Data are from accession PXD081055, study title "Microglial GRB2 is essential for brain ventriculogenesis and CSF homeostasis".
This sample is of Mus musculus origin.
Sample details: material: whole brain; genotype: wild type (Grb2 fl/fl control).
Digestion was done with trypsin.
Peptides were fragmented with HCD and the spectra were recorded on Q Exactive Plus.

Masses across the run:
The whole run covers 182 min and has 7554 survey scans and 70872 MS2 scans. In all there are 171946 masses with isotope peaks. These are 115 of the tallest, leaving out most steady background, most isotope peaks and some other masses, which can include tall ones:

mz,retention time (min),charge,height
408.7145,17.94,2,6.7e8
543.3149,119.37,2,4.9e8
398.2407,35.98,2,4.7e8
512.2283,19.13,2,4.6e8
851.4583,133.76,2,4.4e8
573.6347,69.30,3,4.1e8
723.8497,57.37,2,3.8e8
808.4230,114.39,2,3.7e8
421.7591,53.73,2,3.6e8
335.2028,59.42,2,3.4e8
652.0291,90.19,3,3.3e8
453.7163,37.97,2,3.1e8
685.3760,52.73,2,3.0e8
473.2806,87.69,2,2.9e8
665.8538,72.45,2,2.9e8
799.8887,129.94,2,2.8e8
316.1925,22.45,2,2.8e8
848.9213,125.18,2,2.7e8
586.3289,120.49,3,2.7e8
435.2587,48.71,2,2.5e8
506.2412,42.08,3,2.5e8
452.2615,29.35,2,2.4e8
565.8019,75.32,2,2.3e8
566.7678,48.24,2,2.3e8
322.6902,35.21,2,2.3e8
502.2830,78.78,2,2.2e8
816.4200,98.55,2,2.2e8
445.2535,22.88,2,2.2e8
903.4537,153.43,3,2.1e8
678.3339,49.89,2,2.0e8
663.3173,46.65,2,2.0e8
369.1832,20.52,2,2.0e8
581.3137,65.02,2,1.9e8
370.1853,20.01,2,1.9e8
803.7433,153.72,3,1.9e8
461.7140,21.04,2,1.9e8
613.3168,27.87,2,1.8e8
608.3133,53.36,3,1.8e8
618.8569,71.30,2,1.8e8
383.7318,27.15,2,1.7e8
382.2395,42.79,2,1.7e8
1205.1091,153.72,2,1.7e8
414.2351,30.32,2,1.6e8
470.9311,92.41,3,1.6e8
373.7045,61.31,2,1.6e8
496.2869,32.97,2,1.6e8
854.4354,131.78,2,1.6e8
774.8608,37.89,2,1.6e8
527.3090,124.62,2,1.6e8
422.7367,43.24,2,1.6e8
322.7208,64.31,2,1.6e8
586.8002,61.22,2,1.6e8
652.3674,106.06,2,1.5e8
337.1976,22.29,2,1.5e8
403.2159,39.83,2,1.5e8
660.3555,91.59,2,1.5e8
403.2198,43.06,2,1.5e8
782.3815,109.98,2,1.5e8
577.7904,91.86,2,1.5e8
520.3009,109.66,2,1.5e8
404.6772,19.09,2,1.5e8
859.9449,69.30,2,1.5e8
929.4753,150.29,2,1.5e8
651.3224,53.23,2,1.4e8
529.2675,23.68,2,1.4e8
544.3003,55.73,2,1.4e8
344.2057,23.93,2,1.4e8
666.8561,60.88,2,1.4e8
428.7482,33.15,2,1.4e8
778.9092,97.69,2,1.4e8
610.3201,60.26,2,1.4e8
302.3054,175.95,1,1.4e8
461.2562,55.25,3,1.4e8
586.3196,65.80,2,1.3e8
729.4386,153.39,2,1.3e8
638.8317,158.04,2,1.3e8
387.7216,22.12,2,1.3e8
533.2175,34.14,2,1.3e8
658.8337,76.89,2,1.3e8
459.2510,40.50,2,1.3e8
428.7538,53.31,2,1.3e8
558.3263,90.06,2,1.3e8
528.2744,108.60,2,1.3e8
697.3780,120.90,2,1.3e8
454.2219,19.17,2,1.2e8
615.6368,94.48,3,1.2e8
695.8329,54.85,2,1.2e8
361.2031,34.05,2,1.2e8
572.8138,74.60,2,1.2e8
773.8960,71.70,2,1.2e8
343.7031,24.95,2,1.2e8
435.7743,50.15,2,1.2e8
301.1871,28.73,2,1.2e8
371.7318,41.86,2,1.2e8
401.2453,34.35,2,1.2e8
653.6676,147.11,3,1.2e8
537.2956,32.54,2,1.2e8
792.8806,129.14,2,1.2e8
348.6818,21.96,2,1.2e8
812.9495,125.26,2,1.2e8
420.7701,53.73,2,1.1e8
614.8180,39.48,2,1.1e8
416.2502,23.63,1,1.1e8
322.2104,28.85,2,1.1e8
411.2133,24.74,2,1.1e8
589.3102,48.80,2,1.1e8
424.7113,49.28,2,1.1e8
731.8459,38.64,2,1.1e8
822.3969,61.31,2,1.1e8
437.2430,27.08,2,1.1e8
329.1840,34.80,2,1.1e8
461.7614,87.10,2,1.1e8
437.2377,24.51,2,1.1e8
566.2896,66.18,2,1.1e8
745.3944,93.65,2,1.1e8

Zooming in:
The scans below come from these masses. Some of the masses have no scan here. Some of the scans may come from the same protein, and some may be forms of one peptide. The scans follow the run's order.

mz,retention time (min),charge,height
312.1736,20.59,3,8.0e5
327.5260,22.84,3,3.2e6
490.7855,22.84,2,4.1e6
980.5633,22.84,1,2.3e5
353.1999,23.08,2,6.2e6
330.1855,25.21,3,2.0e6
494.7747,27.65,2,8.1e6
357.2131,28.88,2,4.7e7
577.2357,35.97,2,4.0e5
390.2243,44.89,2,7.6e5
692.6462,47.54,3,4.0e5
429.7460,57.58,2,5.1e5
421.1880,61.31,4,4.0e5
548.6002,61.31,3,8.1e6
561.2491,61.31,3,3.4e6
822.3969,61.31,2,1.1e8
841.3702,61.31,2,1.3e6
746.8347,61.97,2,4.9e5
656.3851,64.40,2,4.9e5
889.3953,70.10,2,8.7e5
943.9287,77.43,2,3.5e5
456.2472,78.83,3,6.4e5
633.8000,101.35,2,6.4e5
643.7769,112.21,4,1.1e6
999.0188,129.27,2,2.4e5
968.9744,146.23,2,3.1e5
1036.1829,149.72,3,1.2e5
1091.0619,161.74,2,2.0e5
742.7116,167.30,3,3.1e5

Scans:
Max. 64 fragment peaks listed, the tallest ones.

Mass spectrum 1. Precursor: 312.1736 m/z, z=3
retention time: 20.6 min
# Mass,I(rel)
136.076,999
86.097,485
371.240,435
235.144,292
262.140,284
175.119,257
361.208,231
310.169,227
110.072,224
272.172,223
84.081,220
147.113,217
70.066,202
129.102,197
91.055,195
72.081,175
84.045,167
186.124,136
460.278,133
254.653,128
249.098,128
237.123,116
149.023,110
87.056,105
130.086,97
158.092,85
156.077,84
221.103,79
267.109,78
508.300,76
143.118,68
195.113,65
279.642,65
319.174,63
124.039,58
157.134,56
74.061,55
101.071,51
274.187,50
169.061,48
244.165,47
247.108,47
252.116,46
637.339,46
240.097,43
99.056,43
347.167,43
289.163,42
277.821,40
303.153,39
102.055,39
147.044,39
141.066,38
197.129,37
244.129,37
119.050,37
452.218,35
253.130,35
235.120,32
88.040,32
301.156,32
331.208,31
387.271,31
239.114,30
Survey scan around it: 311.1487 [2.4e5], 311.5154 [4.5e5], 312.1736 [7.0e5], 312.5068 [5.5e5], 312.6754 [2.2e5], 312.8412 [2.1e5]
What it could be:
- SLPEHPVR - 0.98
Peak labels: 175.12 (y1); 274.19 (y2); 371.24 (y3); 186.12 (y3(2+)); 508.30 (y4); 254.65 (y4(2+)); 637.34 (y5); 319.17 (y5(2+)); 158.09 (y1-17); 310.17 (y5-18(2+)); 70.07 (imm(P)); 72.08 (imm(V)); 84.05 (imm(E-18)); 86.10 (imm(L/I)); 102.06 (imm(E)); 110.07 (imm(H))

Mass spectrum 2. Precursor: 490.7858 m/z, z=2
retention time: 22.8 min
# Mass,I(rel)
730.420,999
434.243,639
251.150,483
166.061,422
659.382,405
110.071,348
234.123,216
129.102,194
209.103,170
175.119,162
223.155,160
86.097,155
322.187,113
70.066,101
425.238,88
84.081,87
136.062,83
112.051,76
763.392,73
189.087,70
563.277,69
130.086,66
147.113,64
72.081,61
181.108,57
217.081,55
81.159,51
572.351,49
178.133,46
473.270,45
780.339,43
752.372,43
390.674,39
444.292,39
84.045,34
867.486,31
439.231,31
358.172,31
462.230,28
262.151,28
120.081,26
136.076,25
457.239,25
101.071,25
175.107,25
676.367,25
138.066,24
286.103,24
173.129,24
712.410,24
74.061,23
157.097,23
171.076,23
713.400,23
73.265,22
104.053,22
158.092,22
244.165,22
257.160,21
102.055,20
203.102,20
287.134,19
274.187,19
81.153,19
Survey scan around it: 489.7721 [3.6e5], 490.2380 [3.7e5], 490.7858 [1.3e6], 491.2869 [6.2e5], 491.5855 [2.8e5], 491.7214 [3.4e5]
What it could be:
- IHASQAVVR - 0.99
Peak labels: 175.12 (y1); 274.19 (y2); 444.29 (y4); 572.35 (y5); 659.38 (y6); 730.42 (y7); 867.49 (y8); 434.24 (y8(2+)); 251.15 (b2); 322.19 (b3); 158.09 (y1-17); 257.16 (y2-17); 712.41 (y7-18); 713.40 (y7-17); 425.24 (y8-18(2+)); 223.16 (a2); 181.11 (internal HA-28); 209.10 (internal HA); 287.13 (internal ASQ); 358.17 (internal ASQA); 72.08 (imm(V)); 84.05 (imm(Q-17)); 86.10 (imm(L/I)); 101.07 (imm(Q)); 110.07 (imm(H))

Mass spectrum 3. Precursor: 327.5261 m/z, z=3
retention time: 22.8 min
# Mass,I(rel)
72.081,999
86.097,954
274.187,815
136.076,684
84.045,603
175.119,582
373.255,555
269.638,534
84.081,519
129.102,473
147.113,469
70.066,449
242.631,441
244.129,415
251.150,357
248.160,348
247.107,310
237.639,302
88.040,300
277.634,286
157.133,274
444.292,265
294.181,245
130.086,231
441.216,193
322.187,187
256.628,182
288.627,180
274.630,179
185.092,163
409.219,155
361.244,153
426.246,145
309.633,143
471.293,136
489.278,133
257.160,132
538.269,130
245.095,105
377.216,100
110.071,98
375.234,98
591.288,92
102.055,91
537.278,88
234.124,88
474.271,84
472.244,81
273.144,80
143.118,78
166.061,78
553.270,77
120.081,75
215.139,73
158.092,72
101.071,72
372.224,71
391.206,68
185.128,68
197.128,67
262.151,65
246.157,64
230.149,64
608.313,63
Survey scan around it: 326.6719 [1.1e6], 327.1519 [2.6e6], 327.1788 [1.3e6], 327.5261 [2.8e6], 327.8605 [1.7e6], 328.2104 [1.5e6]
The same neutral mass as scan 2, in a different charge state and at about the same time. Recurring here: that scan's b2, b3, y1, y2 and y4.
What it could be:
- IHASQAVVR - 0.99
Peak labels: 175.12 (y1); 274.19 (y2); 373.26 (y3); 444.29 (y4); 251.15 (b2); 322.19 (b3); 409.22 (b4); 537.28 (b5); 608.31 (b6); 158.09 (y1-17); 257.16 (y2-17); 391.21 (b4-18); 591.29 (b6-17); 72.08 (imm(V)); 84.05 (imm(Q-17)); 86.10 (imm(L/I)); 101.07 (imm(Q)); 110.07 (imm(H))

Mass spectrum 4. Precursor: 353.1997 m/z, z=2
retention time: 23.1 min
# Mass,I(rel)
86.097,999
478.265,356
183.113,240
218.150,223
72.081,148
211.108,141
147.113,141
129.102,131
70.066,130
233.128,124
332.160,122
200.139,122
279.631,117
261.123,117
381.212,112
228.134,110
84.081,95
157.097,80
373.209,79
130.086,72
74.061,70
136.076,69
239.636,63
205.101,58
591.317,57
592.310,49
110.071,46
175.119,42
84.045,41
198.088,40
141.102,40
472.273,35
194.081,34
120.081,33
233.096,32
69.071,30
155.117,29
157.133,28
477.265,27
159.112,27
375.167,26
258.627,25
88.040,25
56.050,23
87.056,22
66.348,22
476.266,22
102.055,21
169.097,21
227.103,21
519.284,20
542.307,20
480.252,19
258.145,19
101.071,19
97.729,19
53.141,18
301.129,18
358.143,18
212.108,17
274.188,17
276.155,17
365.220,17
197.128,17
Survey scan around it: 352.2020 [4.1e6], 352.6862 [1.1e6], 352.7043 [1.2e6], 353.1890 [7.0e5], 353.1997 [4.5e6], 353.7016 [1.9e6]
What it could be:
- LNPPPAP - 0.80
Peak labels: 381.21 (y4); 478.27 (y5); 592.31 (y6); 228.13 (b2); 169.10 (y2-18); 211.11 (b2-17); 200.14 (a2); 70.07 (imm(P)); 86.10 (imm(L/I)); 87.06 (imm(N))

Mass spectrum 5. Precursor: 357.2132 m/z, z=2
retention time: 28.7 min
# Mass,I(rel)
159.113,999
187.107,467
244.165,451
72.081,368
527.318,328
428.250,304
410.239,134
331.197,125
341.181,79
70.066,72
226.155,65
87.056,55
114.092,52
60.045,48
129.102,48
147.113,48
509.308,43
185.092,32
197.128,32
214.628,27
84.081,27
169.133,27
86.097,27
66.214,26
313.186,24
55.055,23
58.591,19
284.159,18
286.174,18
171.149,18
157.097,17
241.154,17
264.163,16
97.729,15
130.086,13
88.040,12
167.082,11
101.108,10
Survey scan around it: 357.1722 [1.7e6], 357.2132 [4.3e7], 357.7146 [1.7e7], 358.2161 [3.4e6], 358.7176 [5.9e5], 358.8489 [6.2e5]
What it could be:
- TLAPSPK - 0.30
- SVPSPVK - 0.25
- SVPSVPK - 0.05
Peak labels (best match): 147.11 (y1); 244.17 (y2); 331.20 (y3); 428.25 (y4); 214.63 (y4(2+)); 286.17 (b3); 129.10 (y1-18); 130.09 (y1-17); 226.16 (y2-18); 313.19 (y3-18); 410.24 (y4-18); 197.13 (b2-18); 60.05 (imm(S)); 70.07 (imm(P)); 84.08 (imm(K-17)); 86.10 (imm(L/I)); 101.11 (imm(K))

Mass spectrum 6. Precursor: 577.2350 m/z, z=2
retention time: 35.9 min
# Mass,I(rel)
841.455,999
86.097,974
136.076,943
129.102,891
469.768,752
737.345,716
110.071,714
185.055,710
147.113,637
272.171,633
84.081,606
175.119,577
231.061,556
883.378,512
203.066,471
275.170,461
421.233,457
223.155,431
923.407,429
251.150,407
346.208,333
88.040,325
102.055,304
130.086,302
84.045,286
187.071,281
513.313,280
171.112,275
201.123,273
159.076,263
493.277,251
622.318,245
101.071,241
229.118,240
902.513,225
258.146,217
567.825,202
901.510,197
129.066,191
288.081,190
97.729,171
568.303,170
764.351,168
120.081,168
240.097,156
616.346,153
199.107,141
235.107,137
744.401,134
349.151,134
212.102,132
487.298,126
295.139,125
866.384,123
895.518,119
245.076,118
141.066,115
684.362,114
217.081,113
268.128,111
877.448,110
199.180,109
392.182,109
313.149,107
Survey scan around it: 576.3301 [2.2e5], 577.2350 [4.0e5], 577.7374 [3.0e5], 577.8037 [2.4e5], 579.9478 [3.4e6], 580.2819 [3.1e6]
What it could be:
- DDGEDEFAGAK - 0.99
Peak labels: 147.11 (y1); 275.17 (y3); 346.21 (y4); 493.28 (y5); 622.32 (y6); 737.35 (y7); 866.38 (y8); 923.41 (y9); 231.06 (b2); 288.08 (b3); 129.10 (y1-18); 130.09 (y1-17); 201.12 (y2-17); 258.15 (y3-17); 88.04 (a1); 203.07 (a2); 84.05 (imm(E-18)); 84.08 (imm(K-17)); 102.06 (imm(E)); 120.08 (imm(F))
Further peaks fit a co-eluting peptide: GGPTPQEAIQR, 2+, precursor 577.30. Ions: 175.12 (y1); 212.10 (b3); 313.15 (b4); 487.30 (y4); 744.40 (y6); 841.46 (y7)

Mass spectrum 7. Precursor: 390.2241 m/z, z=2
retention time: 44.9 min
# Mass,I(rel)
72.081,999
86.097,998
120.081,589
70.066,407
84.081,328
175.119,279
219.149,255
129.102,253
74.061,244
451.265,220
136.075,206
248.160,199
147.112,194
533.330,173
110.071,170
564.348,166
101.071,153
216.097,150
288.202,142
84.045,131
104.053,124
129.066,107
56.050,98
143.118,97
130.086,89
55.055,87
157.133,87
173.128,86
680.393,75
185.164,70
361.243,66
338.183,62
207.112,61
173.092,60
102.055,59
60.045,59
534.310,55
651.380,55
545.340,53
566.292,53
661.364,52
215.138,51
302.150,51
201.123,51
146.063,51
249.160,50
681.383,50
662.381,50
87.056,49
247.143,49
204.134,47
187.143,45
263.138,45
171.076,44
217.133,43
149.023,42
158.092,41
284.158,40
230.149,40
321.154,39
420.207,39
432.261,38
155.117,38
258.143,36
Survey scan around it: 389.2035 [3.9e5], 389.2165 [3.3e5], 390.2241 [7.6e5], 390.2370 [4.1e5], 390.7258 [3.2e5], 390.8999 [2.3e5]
What it could be:
- GASLIYR - 0.45
- GASLLYR - 0.45
- SLGALYR - 0.05
Peak labels (best match): 175.12 (y1); 338.18 (y2); 451.27 (y3); 564.35 (y4); 651.38 (y5); 129.07 (b2); 216.10 (b3); 158.09 (y1-17); 321.15 (y2-17); 101.07 (a2); 60.05 (imm(S)); 86.10 (imm(L/I)); 136.08 (imm(Y))

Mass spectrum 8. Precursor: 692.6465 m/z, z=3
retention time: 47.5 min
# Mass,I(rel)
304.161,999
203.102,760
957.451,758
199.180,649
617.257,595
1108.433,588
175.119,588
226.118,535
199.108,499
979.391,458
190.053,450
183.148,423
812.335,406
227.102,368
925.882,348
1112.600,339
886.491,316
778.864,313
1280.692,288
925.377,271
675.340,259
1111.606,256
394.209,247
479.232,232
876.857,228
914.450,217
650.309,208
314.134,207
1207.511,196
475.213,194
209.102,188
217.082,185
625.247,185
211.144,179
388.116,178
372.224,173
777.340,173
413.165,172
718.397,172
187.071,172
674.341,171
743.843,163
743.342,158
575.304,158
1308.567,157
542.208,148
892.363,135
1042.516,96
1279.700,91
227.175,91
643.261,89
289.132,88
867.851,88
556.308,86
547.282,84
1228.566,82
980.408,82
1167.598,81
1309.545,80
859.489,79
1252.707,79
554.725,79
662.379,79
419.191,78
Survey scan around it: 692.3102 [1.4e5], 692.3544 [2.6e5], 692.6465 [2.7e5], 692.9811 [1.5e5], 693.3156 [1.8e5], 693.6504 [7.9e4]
What it could be:
- LLPEGEETVESDDDKDER - 0.99
Peak labels: 175.12 (y1); 304.16 (y2); 419.19 (y3); 547.28 (y4); 777.34 (y6); 892.36 (y7); 979.39 (y8); 1108.43 (y9); 554.73 (y9(2+)); 1207.51 (y10); 1308.57 (y11); 812.34 (y14(2+)); 876.86 (y15(2+)); 925.38 (y16(2+)); 617.26 (y16(3+)); 227.18 (b2); 867.85 (y15-18(2+)); 199.18 (a2); 413.17 (internal PEGE); 542.21 (internal PEGEE); 643.26 (internal PEGEET); 925.88 (y16(2+) M+1)

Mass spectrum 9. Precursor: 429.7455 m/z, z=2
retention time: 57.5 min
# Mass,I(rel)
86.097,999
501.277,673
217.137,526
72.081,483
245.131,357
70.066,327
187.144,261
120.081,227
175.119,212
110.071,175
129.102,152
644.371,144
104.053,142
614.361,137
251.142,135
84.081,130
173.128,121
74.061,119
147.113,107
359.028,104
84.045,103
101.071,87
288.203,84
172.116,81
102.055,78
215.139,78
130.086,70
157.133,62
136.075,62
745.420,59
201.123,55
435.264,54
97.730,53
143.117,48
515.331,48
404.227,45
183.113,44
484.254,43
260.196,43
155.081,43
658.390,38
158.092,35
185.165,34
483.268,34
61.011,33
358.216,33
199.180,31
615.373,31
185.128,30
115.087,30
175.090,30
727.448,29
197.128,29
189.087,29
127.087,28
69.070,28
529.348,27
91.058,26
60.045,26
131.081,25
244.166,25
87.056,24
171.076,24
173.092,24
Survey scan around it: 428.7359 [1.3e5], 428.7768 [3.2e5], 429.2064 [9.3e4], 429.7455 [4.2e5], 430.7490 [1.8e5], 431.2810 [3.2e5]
What it could be:
- MLIPSAAR - 0.99
Peak labels: 175.12 (y1); 404.23 (y4); 501.28 (y5); 251.14 (y5(2+)); 614.36 (y6); 727.45 (y7); 245.13 (b2); 358.22 (b3); 158.09 (y1-17); 483.27 (y5-18); 484.25 (y5-17); 217.14 (a2); 60.05 (imm(S)); 70.07 (imm(P)); 86.10 (imm(L/I)); 104.05 (imm(M))

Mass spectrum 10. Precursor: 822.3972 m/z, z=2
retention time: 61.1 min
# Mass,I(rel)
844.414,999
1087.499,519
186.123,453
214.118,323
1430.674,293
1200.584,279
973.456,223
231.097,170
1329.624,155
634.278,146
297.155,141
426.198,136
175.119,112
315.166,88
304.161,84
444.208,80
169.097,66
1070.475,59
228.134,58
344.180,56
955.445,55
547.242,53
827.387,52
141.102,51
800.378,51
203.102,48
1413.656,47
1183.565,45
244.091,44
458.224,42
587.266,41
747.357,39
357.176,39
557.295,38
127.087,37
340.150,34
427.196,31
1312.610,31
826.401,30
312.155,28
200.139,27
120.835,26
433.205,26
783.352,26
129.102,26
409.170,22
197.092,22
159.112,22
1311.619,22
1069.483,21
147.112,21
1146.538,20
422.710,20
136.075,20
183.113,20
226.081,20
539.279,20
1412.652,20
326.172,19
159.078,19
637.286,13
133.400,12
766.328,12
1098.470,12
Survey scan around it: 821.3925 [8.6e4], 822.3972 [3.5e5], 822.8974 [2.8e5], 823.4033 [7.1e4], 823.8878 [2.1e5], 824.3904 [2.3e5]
What it could be:
- NVTELNEPLSNEER - 0.99
Peak labels: 175.12 (y1); 304.16 (y2); 433.21 (y3); 547.24 (y4); 634.28 (y5); 747.36 (y6); 844.41 (y7); 422.71 (y7(2+)); 973.46 (y8); 1087.50 (y9); 1200.58 (y10); 1329.62 (y11); 1430.67 (y12); 214.12 (b2); 315.17 (b3); 444.21 (b4); 557.30 (b5); 800.38 (b7); 826.40 (y7-18); 827.39 (y7-17); 955.45 (y8-18); 1069.48 (y9-18); 1070.48 (y9-17); 1183.57 (y10-17); 1311.62 (y11-18); 1312.61 (y11-17); 1412.65 (y12-18); 1413.66 (y12-17); 197.09 (b2-17); 297.16 (b3-18); 426.20 (b4-18); 539.28 (b5-18); 783.35 (b7-17); 186.12 (a2); 200.14 (internal LN-28); 203.10 (internal TE-28); 226.08 (internal NE-18); 228.13 (internal LN); 231.10 (internal TE); 244.09 (internal NE); 326.17 (internal TEL-18); 344.18 (internal TEL); 357.18 (internal ELN); 458.22 (internal TELN)

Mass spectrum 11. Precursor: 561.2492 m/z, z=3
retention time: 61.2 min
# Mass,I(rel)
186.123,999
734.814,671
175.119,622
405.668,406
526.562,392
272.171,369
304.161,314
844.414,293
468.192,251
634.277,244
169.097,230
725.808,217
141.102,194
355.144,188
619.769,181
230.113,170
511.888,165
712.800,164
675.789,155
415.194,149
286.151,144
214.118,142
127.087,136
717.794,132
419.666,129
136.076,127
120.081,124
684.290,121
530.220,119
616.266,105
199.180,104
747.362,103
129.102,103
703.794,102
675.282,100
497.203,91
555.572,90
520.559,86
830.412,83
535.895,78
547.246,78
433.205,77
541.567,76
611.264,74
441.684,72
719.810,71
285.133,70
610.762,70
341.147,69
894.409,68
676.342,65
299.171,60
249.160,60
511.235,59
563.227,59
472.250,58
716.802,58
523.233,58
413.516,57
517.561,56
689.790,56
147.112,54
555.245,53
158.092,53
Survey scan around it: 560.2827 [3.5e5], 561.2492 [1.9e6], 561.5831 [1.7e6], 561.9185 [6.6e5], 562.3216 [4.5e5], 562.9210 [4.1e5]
Relative to scan 10, this peptide measures about 37.95 Da heavier. Recurring here: that scan's b2, y1, y2, y3, y4, y5, y6 and y7.
What it could be:
- NVTELNEPLSNEER with a calcium ion in place of two protons (+37.947 Da) (unlocalised) - 0.90
Peak labels: 175.12 (y1); 304.16 (y2); 433.21 (y3); 547.25 (y4); 634.28 (y5); 747.36 (y6); 844.41 (y7); 563.23 (y9(2+)); 619.77 (y10(2+)); 684.29 (y11(2+)); 734.81 (y12(2+)); 523.23 (y13(3+)); 214.12 (b2); 158.09 (y1-17); 286.15 (y2-18); 415.19 (y3-18); 530.22 (y4-17); 616.27 (y5-18); 497.20 (y8-18(2+)); 610.76 (y10-18(2+)); 675.28 (y11-18(2+)); 725.81 (y12-18(2+)); 186.12 (a2); 555.25 (p-18(3+)); 555.57 (p-17(3+)); 611.26 (y10-18(2+) M+1); 675.79 (y11-18(2+) M+1)

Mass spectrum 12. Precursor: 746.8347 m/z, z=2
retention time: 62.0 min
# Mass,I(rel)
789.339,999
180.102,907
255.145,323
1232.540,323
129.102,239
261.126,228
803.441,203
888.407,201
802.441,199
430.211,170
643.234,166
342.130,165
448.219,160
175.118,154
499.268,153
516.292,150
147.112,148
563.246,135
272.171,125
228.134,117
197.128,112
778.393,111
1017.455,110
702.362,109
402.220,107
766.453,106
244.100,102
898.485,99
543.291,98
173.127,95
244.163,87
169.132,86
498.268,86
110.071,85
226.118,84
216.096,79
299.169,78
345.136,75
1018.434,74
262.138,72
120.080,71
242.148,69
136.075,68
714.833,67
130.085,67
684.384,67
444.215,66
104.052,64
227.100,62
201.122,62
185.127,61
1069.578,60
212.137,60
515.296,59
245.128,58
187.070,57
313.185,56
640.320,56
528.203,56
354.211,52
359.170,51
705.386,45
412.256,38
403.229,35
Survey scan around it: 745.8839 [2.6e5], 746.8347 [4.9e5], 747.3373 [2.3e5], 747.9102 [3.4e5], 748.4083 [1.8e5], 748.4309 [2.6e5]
What it could be:
- LM(ox)SQEVPEDWDK - 0.99
Peak labels: 147.11 (y1); 262.14 (y2); 448.22 (y3); 563.25 (y4); 789.34 (y6); 888.41 (y7); 1017.46 (y8); 1232.54 (y10); 261.13 (b2); 129.10 (y1-18); 130.09 (y1-17); 430.21 (y3-18); 197.13 (b2-64); 714.83 (p-64(2+)); 342.13 (internal PED); 643.23 (internal PEDWD); 104.05 (imm(M))

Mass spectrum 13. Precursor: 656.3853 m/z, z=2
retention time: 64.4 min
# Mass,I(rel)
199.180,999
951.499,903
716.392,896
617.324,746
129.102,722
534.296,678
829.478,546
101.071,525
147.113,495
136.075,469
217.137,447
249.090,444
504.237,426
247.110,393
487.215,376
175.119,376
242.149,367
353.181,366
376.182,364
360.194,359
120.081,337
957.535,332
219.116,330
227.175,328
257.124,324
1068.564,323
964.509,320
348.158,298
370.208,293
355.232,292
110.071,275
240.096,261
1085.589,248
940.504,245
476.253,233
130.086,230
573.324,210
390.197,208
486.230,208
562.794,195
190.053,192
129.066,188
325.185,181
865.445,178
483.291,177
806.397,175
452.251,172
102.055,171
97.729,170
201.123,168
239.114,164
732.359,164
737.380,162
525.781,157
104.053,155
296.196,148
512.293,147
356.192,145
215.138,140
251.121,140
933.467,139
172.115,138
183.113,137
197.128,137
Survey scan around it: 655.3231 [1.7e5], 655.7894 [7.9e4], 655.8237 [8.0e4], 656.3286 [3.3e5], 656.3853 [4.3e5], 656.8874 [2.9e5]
What it could be:
- IIQQIVIQNDK - 0.99
Peak labels: 147.11 (y1); 376.18 (y3); 504.24 (y4); 617.32 (y5); 716.39 (y6); 829.48 (y7); 957.54 (y8); 1085.59 (y9); 227.18 (b2); 355.23 (b3); 483.29 (b4); 129.10 (y1-18); 130.09 (y1-17); 486.23 (y4-18); 487.22 (y4-17); 940.50 (y8-17); 1068.56 (y9-17); 534.30 (y9-18(2+)); 199.18 (a2); 356.19 (internal IQN); 370.21 (internal IQQ); 101.07 (imm(Q))

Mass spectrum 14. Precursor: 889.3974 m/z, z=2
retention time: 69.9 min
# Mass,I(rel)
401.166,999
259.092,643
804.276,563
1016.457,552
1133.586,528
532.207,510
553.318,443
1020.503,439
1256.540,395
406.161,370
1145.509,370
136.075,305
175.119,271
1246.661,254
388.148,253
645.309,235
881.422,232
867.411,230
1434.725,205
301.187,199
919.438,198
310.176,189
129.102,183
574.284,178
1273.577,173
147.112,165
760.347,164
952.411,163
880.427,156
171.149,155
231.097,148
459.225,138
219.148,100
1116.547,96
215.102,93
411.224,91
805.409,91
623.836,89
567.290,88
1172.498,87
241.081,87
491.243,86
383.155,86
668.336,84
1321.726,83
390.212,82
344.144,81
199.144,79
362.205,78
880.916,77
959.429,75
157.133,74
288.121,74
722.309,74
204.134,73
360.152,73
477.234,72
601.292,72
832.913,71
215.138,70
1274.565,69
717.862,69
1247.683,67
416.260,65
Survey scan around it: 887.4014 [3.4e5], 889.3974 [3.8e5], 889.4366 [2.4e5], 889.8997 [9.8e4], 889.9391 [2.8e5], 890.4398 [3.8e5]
What it could be:
- EEFVQEGAQDAYTYK - 0.99
Peak labels: 147.11 (y1); 310.18 (y2); 411.22 (y3); 574.28 (y4); 760.35 (y6); 1145.51 (y10); 1273.58 (y11); 259.09 (b2); 406.16 (b3); 129.10 (y1-18); 1256.54 (y11-17); 241.08 (b2-18); 388.15 (b3-18); 231.10 (a2); 136.08 (imm(Y))

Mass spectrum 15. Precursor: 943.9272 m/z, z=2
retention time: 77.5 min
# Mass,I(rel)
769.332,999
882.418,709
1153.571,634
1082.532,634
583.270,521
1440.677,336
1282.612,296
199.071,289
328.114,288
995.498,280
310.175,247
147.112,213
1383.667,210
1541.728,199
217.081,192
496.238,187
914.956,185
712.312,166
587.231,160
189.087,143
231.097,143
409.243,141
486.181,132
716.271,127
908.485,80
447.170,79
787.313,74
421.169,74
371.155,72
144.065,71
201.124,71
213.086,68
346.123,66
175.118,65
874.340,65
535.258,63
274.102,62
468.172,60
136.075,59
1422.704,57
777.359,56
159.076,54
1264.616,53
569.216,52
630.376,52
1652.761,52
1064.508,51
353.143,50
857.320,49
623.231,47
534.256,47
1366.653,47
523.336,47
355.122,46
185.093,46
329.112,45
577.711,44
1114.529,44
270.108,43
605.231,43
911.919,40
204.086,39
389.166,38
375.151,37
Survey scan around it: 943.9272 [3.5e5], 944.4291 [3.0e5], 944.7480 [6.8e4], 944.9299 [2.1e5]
What it could be:
- DTETGTEASILGESGEYK - 0.99
Peak labels: 147.11 (y1); 310.18 (y2); 496.24 (y4); 583.27 (y5); 712.31 (y6); 769.33 (y7); 882.42 (y8); 995.50 (y9); 1082.53 (y10); 1153.57 (y11); 1282.61 (y12); 1383.67 (y13); 1440.68 (y14); 1541.73 (y15); 217.08 (b2); 346.12 (b3); 447.17 (b4); 1652.76 (y16-18); 199.07 (b2-18); 328.11 (b3-18); 486.18 (b5-18); 587.23 (b6-18); 716.27 (b7-18); 787.31 (b8-18); 874.34 (b9-18); 189.09 (a2); 159.08 (internal TG); 201.12 (internal SI); 213.09 (internal TE-18); 231.10 (internal TE); 274.10 (internal GES); 389.17 (internal TETG); 136.08 (imm(Y))

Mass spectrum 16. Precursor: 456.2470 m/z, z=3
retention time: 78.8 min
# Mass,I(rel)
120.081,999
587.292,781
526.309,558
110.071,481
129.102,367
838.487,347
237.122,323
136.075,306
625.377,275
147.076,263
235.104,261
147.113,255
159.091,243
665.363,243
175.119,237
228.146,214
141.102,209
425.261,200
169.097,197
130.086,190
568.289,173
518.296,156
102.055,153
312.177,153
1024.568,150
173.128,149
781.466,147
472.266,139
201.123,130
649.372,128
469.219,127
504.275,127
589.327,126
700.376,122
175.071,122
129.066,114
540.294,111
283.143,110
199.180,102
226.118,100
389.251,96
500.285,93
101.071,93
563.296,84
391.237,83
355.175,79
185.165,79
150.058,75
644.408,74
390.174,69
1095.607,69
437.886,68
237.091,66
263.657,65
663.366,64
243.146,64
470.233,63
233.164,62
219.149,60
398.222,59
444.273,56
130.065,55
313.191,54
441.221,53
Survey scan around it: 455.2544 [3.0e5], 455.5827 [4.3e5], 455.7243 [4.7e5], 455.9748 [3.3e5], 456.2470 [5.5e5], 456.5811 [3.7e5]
What it could be:
- SSPAWGGVVTLHR - 0.99
Peak labels: 175.12 (y1); 312.18 (y2); 425.26 (y3); 526.31 (y4); 263.66 (y4(2+)); 625.38 (y5); 313.19 (y5(2+)); 781.47 (y7); 391.24 (y7(2+)); 838.49 (y8); 1024.57 (y9); 1095.61 (y10); 398.22 (y11(3+)); 175.07 (b2); 504.28 (y9-17(2+)); 147.08 (a2); 355.18 (internal PAW); 469.22 (internal PAWGG); 568.29 (internal PAWGGV); 110.07 (imm(H)); 159.09 (imm(W))
Further peaks fit a co-eluting peptide: RAPFDLFENKK, 3+, precursor 455.58. Ions: 147.11 (y1); 228.15 (b2); 389.25 (y3); 472.27 (b4); 518.30 (y4); 587.29 (b5); 665.36 (y5); 700.38 (b6)

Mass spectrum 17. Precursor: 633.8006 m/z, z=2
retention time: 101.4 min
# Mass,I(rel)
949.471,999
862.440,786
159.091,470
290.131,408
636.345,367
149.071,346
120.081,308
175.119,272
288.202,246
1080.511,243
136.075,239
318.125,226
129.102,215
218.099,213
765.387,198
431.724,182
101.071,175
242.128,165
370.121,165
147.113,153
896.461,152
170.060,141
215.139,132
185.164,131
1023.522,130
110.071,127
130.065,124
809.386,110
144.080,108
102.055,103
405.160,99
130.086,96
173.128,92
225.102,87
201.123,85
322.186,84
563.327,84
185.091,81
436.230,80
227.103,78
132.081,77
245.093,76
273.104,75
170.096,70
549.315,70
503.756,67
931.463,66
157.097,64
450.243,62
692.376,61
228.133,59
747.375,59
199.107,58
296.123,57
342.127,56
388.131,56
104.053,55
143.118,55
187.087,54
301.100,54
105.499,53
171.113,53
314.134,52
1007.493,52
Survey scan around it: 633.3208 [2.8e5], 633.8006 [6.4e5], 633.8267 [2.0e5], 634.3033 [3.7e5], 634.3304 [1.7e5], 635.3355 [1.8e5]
What it could be:
- WMSPESINFR - 0.99
Peak labels: 175.12 (y1); 322.19 (y2); 436.23 (y3); 549.32 (y4); 636.35 (y5); 765.39 (y6); 862.44 (y7); 431.72 (y7(2+)); 949.47 (y8); 1080.51 (y9); 318.13 (b2); 405.16 (b3); 747.38 (y6-18); 931.46 (y8-18); 290.13 (a2); 157.10 (internal SP-28); 173.13 (internal SI-28); 185.09 (internal SP); 199.11 (internal PE-28); 201.12 (internal SI); 227.10 (internal PE); 228.13 (internal IN); 296.12 (internal SPE-18); 314.13 (internal SPE); 102.06 (imm(E)); 104.05 (imm(M)); 120.08 (imm(F)); 159.09 (imm(W))

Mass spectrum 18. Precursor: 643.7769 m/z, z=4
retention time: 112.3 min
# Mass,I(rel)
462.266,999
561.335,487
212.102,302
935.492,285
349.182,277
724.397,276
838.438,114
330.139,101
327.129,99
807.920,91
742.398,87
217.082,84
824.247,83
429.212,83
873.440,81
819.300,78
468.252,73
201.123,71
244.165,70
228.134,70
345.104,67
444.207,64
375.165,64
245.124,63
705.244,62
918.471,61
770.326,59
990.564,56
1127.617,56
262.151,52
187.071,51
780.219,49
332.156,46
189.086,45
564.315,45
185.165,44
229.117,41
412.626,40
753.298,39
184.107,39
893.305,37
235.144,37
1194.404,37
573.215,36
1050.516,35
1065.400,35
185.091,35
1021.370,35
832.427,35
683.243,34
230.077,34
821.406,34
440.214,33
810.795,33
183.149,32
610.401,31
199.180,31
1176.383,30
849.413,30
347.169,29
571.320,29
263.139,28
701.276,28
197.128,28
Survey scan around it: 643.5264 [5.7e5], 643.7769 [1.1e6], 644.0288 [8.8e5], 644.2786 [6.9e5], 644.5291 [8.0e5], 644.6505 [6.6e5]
What it could be:
- GSELGKQPHC(cam)C(cam)HGDEYHTESSR via the M+1 peak - 0.60
Peak labels: 262.15 (y2); 349.18 (y3); 375.17 (y9(3+)); 819.30 (y13(2+)); 444.21 (b5); 245.12 (y2-17); 332.16 (y3-17); 810.80 (y13-17(2+))

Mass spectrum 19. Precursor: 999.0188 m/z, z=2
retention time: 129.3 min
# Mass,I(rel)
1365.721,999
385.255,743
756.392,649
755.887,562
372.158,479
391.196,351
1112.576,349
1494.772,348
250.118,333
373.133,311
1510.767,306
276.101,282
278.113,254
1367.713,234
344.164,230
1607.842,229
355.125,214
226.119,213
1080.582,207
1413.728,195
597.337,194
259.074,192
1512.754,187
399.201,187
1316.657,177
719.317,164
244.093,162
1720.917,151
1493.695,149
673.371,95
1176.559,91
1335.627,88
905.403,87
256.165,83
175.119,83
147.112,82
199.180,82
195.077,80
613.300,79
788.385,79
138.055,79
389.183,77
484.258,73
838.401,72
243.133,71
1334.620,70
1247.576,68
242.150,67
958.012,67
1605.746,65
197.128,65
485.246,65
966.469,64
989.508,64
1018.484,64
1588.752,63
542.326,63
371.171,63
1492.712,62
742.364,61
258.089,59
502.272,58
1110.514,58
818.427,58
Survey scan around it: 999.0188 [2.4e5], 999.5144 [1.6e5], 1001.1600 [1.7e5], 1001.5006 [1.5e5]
What it could be:
- QM(ox)IIEPTSPC(cam)LLPDPLR via the M+1 peak - 0.99
Peak labels: 175.12 (y1); 385.26 (y3); 597.34 (y5); 1080.58 (y9); 1365.72 (y12); 1494.77 (y13); 1607.84 (y14); 1720.92 (y15); 276.10 (b2); 389.18 (b3); 502.27 (b4); 258.09 (b2-18); 259.07 (b2-17); 371.17 (b3-18); 372.16 (b3-17); 484.26 (b4-18); 485.25 (b4-17); 613.30 (b5-18); 989.51 (p-18(2+))

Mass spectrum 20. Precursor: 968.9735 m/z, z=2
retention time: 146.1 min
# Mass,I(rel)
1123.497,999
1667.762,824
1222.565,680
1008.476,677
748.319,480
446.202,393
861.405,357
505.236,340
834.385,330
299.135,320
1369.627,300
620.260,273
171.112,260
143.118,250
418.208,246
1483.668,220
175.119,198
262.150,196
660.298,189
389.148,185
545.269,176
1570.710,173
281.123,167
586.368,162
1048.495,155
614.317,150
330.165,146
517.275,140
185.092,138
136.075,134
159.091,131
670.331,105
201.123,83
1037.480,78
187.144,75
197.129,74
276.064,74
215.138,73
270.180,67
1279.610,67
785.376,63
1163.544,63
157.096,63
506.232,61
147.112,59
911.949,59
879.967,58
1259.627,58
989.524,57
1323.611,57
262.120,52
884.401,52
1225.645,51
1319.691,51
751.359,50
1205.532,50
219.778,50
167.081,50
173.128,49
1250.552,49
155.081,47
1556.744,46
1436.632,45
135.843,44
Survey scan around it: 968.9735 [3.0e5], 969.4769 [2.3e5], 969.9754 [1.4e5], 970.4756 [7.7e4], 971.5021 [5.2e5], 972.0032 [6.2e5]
What it could be:
- GLVPSNFVDFIQDNESR - 0.99
Peak labels: 175.12 (y1); 262.15 (y2); 505.24 (y4); 620.26 (y5); 748.32 (y6); 861.41 (y7); 1008.48 (y8); 1123.50 (y9); 1222.57 (y10); 1369.63 (y11); 1483.67 (y12); 1570.71 (y13); 1667.76 (y14); 834.39 (y14(2+)); 171.11 (b2); 270.18 (b3); 1205.53 (y10-17); 143.12 (a2); 157.10 (internal PS-28); 167.08 (internal PS-18); 185.09 (internal PS); 197.13 (internal VP); 262.12 (internal NF); 281.12 (internal PSN-18); 299.14 (internal PSN); 446.20 (internal PSNF); 545.27 (internal PSNFV); 660.30 (internal PSNFVD)

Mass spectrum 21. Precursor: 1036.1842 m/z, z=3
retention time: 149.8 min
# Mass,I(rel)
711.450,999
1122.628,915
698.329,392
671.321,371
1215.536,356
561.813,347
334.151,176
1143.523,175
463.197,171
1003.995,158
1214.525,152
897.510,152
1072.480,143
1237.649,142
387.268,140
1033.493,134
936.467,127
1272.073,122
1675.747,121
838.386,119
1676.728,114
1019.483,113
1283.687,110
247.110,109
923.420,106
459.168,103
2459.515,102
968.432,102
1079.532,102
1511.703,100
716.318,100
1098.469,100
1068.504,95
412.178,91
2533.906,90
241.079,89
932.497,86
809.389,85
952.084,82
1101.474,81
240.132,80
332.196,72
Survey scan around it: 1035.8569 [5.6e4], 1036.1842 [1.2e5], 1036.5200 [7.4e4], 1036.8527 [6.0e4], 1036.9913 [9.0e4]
What it could be:
- EEEAVLVGGEWSPSLDGLDPQADPQVLVR via the M+1 peak - 0.90
Peak labels: 387.27 (y3); 711.45 (y6); 897.51 (y8); 1122.63 (y10); 561.81 (y10(2+)); 1237.65 (y11); 459.17 (b4); 671.32 (b6); 241.08 (b2-18); 809.39 (b8-18); 412.18 (internal DPQA)

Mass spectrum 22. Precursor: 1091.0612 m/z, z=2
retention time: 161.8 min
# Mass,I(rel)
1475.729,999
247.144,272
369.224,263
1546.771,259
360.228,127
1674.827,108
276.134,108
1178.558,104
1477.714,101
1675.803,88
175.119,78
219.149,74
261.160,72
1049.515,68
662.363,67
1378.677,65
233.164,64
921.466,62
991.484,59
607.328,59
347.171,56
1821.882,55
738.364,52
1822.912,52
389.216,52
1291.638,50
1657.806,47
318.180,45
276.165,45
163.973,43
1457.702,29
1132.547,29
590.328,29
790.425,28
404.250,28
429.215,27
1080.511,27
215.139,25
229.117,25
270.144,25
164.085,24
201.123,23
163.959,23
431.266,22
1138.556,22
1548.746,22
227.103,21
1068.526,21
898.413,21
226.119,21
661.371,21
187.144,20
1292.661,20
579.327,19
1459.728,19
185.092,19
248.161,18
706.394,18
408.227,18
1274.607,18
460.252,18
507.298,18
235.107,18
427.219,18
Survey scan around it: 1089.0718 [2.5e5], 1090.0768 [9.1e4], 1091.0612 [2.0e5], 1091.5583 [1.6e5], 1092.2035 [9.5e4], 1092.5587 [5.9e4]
What it could be:
- VFLFQAPSLEQMQSWITR - 0.99
Peak labels: 175.12 (y1); 276.17 (y2); 662.36 (y5); 790.43 (y6); 921.47 (y7); 1049.52 (y8); 1178.56 (y9); 1291.64 (y10); 1378.68 (y11); 1475.73 (y12); 738.36 (y12(2+)); 1546.77 (y13); 1674.83 (y14); 1821.88 (y15); 247.14 (b2); 360.23 (b3); 507.30 (b4); 706.39 (b6); 1274.61 (y10-17); 1457.70 (y12-18); 1657.81 (y14-17); 219.15 (a2); 185.09 (internal PS); 187.14 (internal IT-28); 201.12 (internal SL); 215.14 (internal IT); 233.16 (internal FL-28); 261.16 (internal FL); 276.13 (internal FQ); 347.17 (internal FQA); 389.22 (internal LFQ); 408.23 (internal FLF); 427.22 (internal PSLE)

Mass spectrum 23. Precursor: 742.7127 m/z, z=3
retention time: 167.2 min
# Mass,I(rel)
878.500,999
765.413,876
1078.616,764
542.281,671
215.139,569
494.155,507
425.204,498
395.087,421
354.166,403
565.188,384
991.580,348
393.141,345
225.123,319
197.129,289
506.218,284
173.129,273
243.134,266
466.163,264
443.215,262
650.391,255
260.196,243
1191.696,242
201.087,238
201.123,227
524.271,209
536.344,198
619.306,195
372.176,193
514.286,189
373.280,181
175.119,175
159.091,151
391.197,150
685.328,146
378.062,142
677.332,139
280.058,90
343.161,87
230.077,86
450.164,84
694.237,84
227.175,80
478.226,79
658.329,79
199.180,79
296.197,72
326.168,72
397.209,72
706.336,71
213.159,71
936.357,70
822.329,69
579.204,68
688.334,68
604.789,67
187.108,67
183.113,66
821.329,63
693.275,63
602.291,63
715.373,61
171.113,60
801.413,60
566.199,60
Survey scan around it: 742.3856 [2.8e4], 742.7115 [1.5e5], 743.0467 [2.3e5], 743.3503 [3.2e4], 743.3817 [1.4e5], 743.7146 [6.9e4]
What it could be:
- ELEAVC(triox)QDVLSLLDNYLIK - 0.90
Peak labels: 260.20 (y2); 373.28 (y3); 536.34 (y4); 650.39 (y5); 765.41 (y6); 878.50 (y7); 991.58 (y8); 1078.62 (y9); 1191.70 (y10); 243.13 (b2); 372.18 (b3); 443.22 (b4); 542.28 (b5); 693.28 (b6); 821.33 (b7); 936.36 (b8); 225.12 (b2-18); 354.17 (b3-18); 425.20 (b4-18); 524.27 (b5-18); 215.14 (a2); 514.29 (a5); 171.11 (internal AV); 173.13 (internal LS-28); 183.11 (internal LS-18); 199.18 (internal LL-28); 201.09 (internal EA); 201.12 (internal LS); 213.16 (internal VL); 227.18 (internal LL); 230.08 (internal DN); 280.06 (internal C(triox)Q); 343.16 (internal QDV); 391.20 (internal NYL); 393.14 (internal DNY); 395.09 (internal C(triox)QD); 450.16 (internal AVC(triox)Q); 494.16 (internal VC(triox)QD)

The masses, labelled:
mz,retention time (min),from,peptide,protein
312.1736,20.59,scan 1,SLPEHPVR,Camsap3
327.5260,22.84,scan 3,IHASQAVVR,Cadm4
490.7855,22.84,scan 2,IHASQAVVR,Cadm4
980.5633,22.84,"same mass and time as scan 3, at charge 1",IHASQAVVR,Cadm4
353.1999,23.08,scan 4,LNPPPAP (uncertain),"Wipf3, if the peptide is right"
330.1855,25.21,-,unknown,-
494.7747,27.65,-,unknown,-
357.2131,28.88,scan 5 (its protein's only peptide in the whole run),TLAPSPK (only a guess),"Bub1, if the peptide is right (rests on one peptide)"
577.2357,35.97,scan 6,DDGEDEFAGAK,Ccar2
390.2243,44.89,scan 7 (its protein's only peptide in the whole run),GASLIYR (I or L uncertain),Reep3 (or a close relative) (rests on one peptide)
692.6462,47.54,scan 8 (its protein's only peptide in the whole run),LLPEGEETVESDDDKDER,UPF0690 protein C1orf52 homolog (Q9CWU4) (rests on one peptide)
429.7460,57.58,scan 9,MLIPSAAR,Slc17a6 (or a close relative)
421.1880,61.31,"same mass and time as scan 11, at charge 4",NVTELNEPLSNEER with a calcium ion in place of two protons (+37.947 Da); the site is not settled,Ywhag
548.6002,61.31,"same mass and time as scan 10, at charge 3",NVTELNEPLSNEER,Ywhag
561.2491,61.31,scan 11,"NVTELNEPLSNEER plus a calcium ion in place of two protons (+37.947 Da), site not determined",Ywhag
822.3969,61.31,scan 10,NVTELNEPLSNEER,Ywhag
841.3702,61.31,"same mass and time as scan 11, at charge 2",NVTELNEPLSNEER with a calcium ion in place of two protons (+37.947 Da) (unlocalised),Ywhag
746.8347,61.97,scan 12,LM(ox)SQEVPEDWDK,P4hb
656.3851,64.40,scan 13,IIQQIVIQNDK,Daam1
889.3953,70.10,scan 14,EEFVQEGAQDAYTYK,Slc17a6
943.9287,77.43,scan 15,DTETGTEASILGESGEYK,Ptrh2
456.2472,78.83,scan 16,SSPAWGGVVTLHR,Aarsd1
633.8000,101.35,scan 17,WMSPESINFR,Ptk2b
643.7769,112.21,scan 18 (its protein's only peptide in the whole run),GSELGKQPHC(cam)C(cam)HGDEYHTESSR via the M+1 peak (uncertain),"Rimbp2, if the peptide is right (rests on one peptide)"
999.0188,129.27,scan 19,QM(ox)IIEPTSPC(cam)LLPDPLR via the M+1 peak,Timm50
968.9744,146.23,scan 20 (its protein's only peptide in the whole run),GLVPSNFVDFIQDNESR,Rimbp2 (rests on one peptide)
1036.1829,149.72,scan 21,EEEAVLVGGEWSPSLDGLDPQADPQVLVR via the M+1 peak,Ccar2
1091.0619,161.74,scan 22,VFLFQAPSLEQMQSWITR,Psd
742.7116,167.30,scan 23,ELEAVC(triox)QDVLSLLDNYLIK,Ywhag

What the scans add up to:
- Scans 6 and 21: 2 peptides of Cell cycle and apoptosis regulator protein 2 (Ccar2, Q8VDP4). These scans cover residues 354-382 and 656-666 of its 922 residues.
- Scans 9 and 14: 2 peptides of Vesicular glutamate transporter 2 (Slc17a6, Q8BLE7). These scans cover residues 167-174 and 562-576 of its 582 residues. 1 of the peptides could also come from a close relative.
- Scans 10, 11 and 23: 2 peptides of 14-3-3 protein gamma (Ywhag, P61982). These scans cover residues 29-42 and 92-110 of its 247 residues.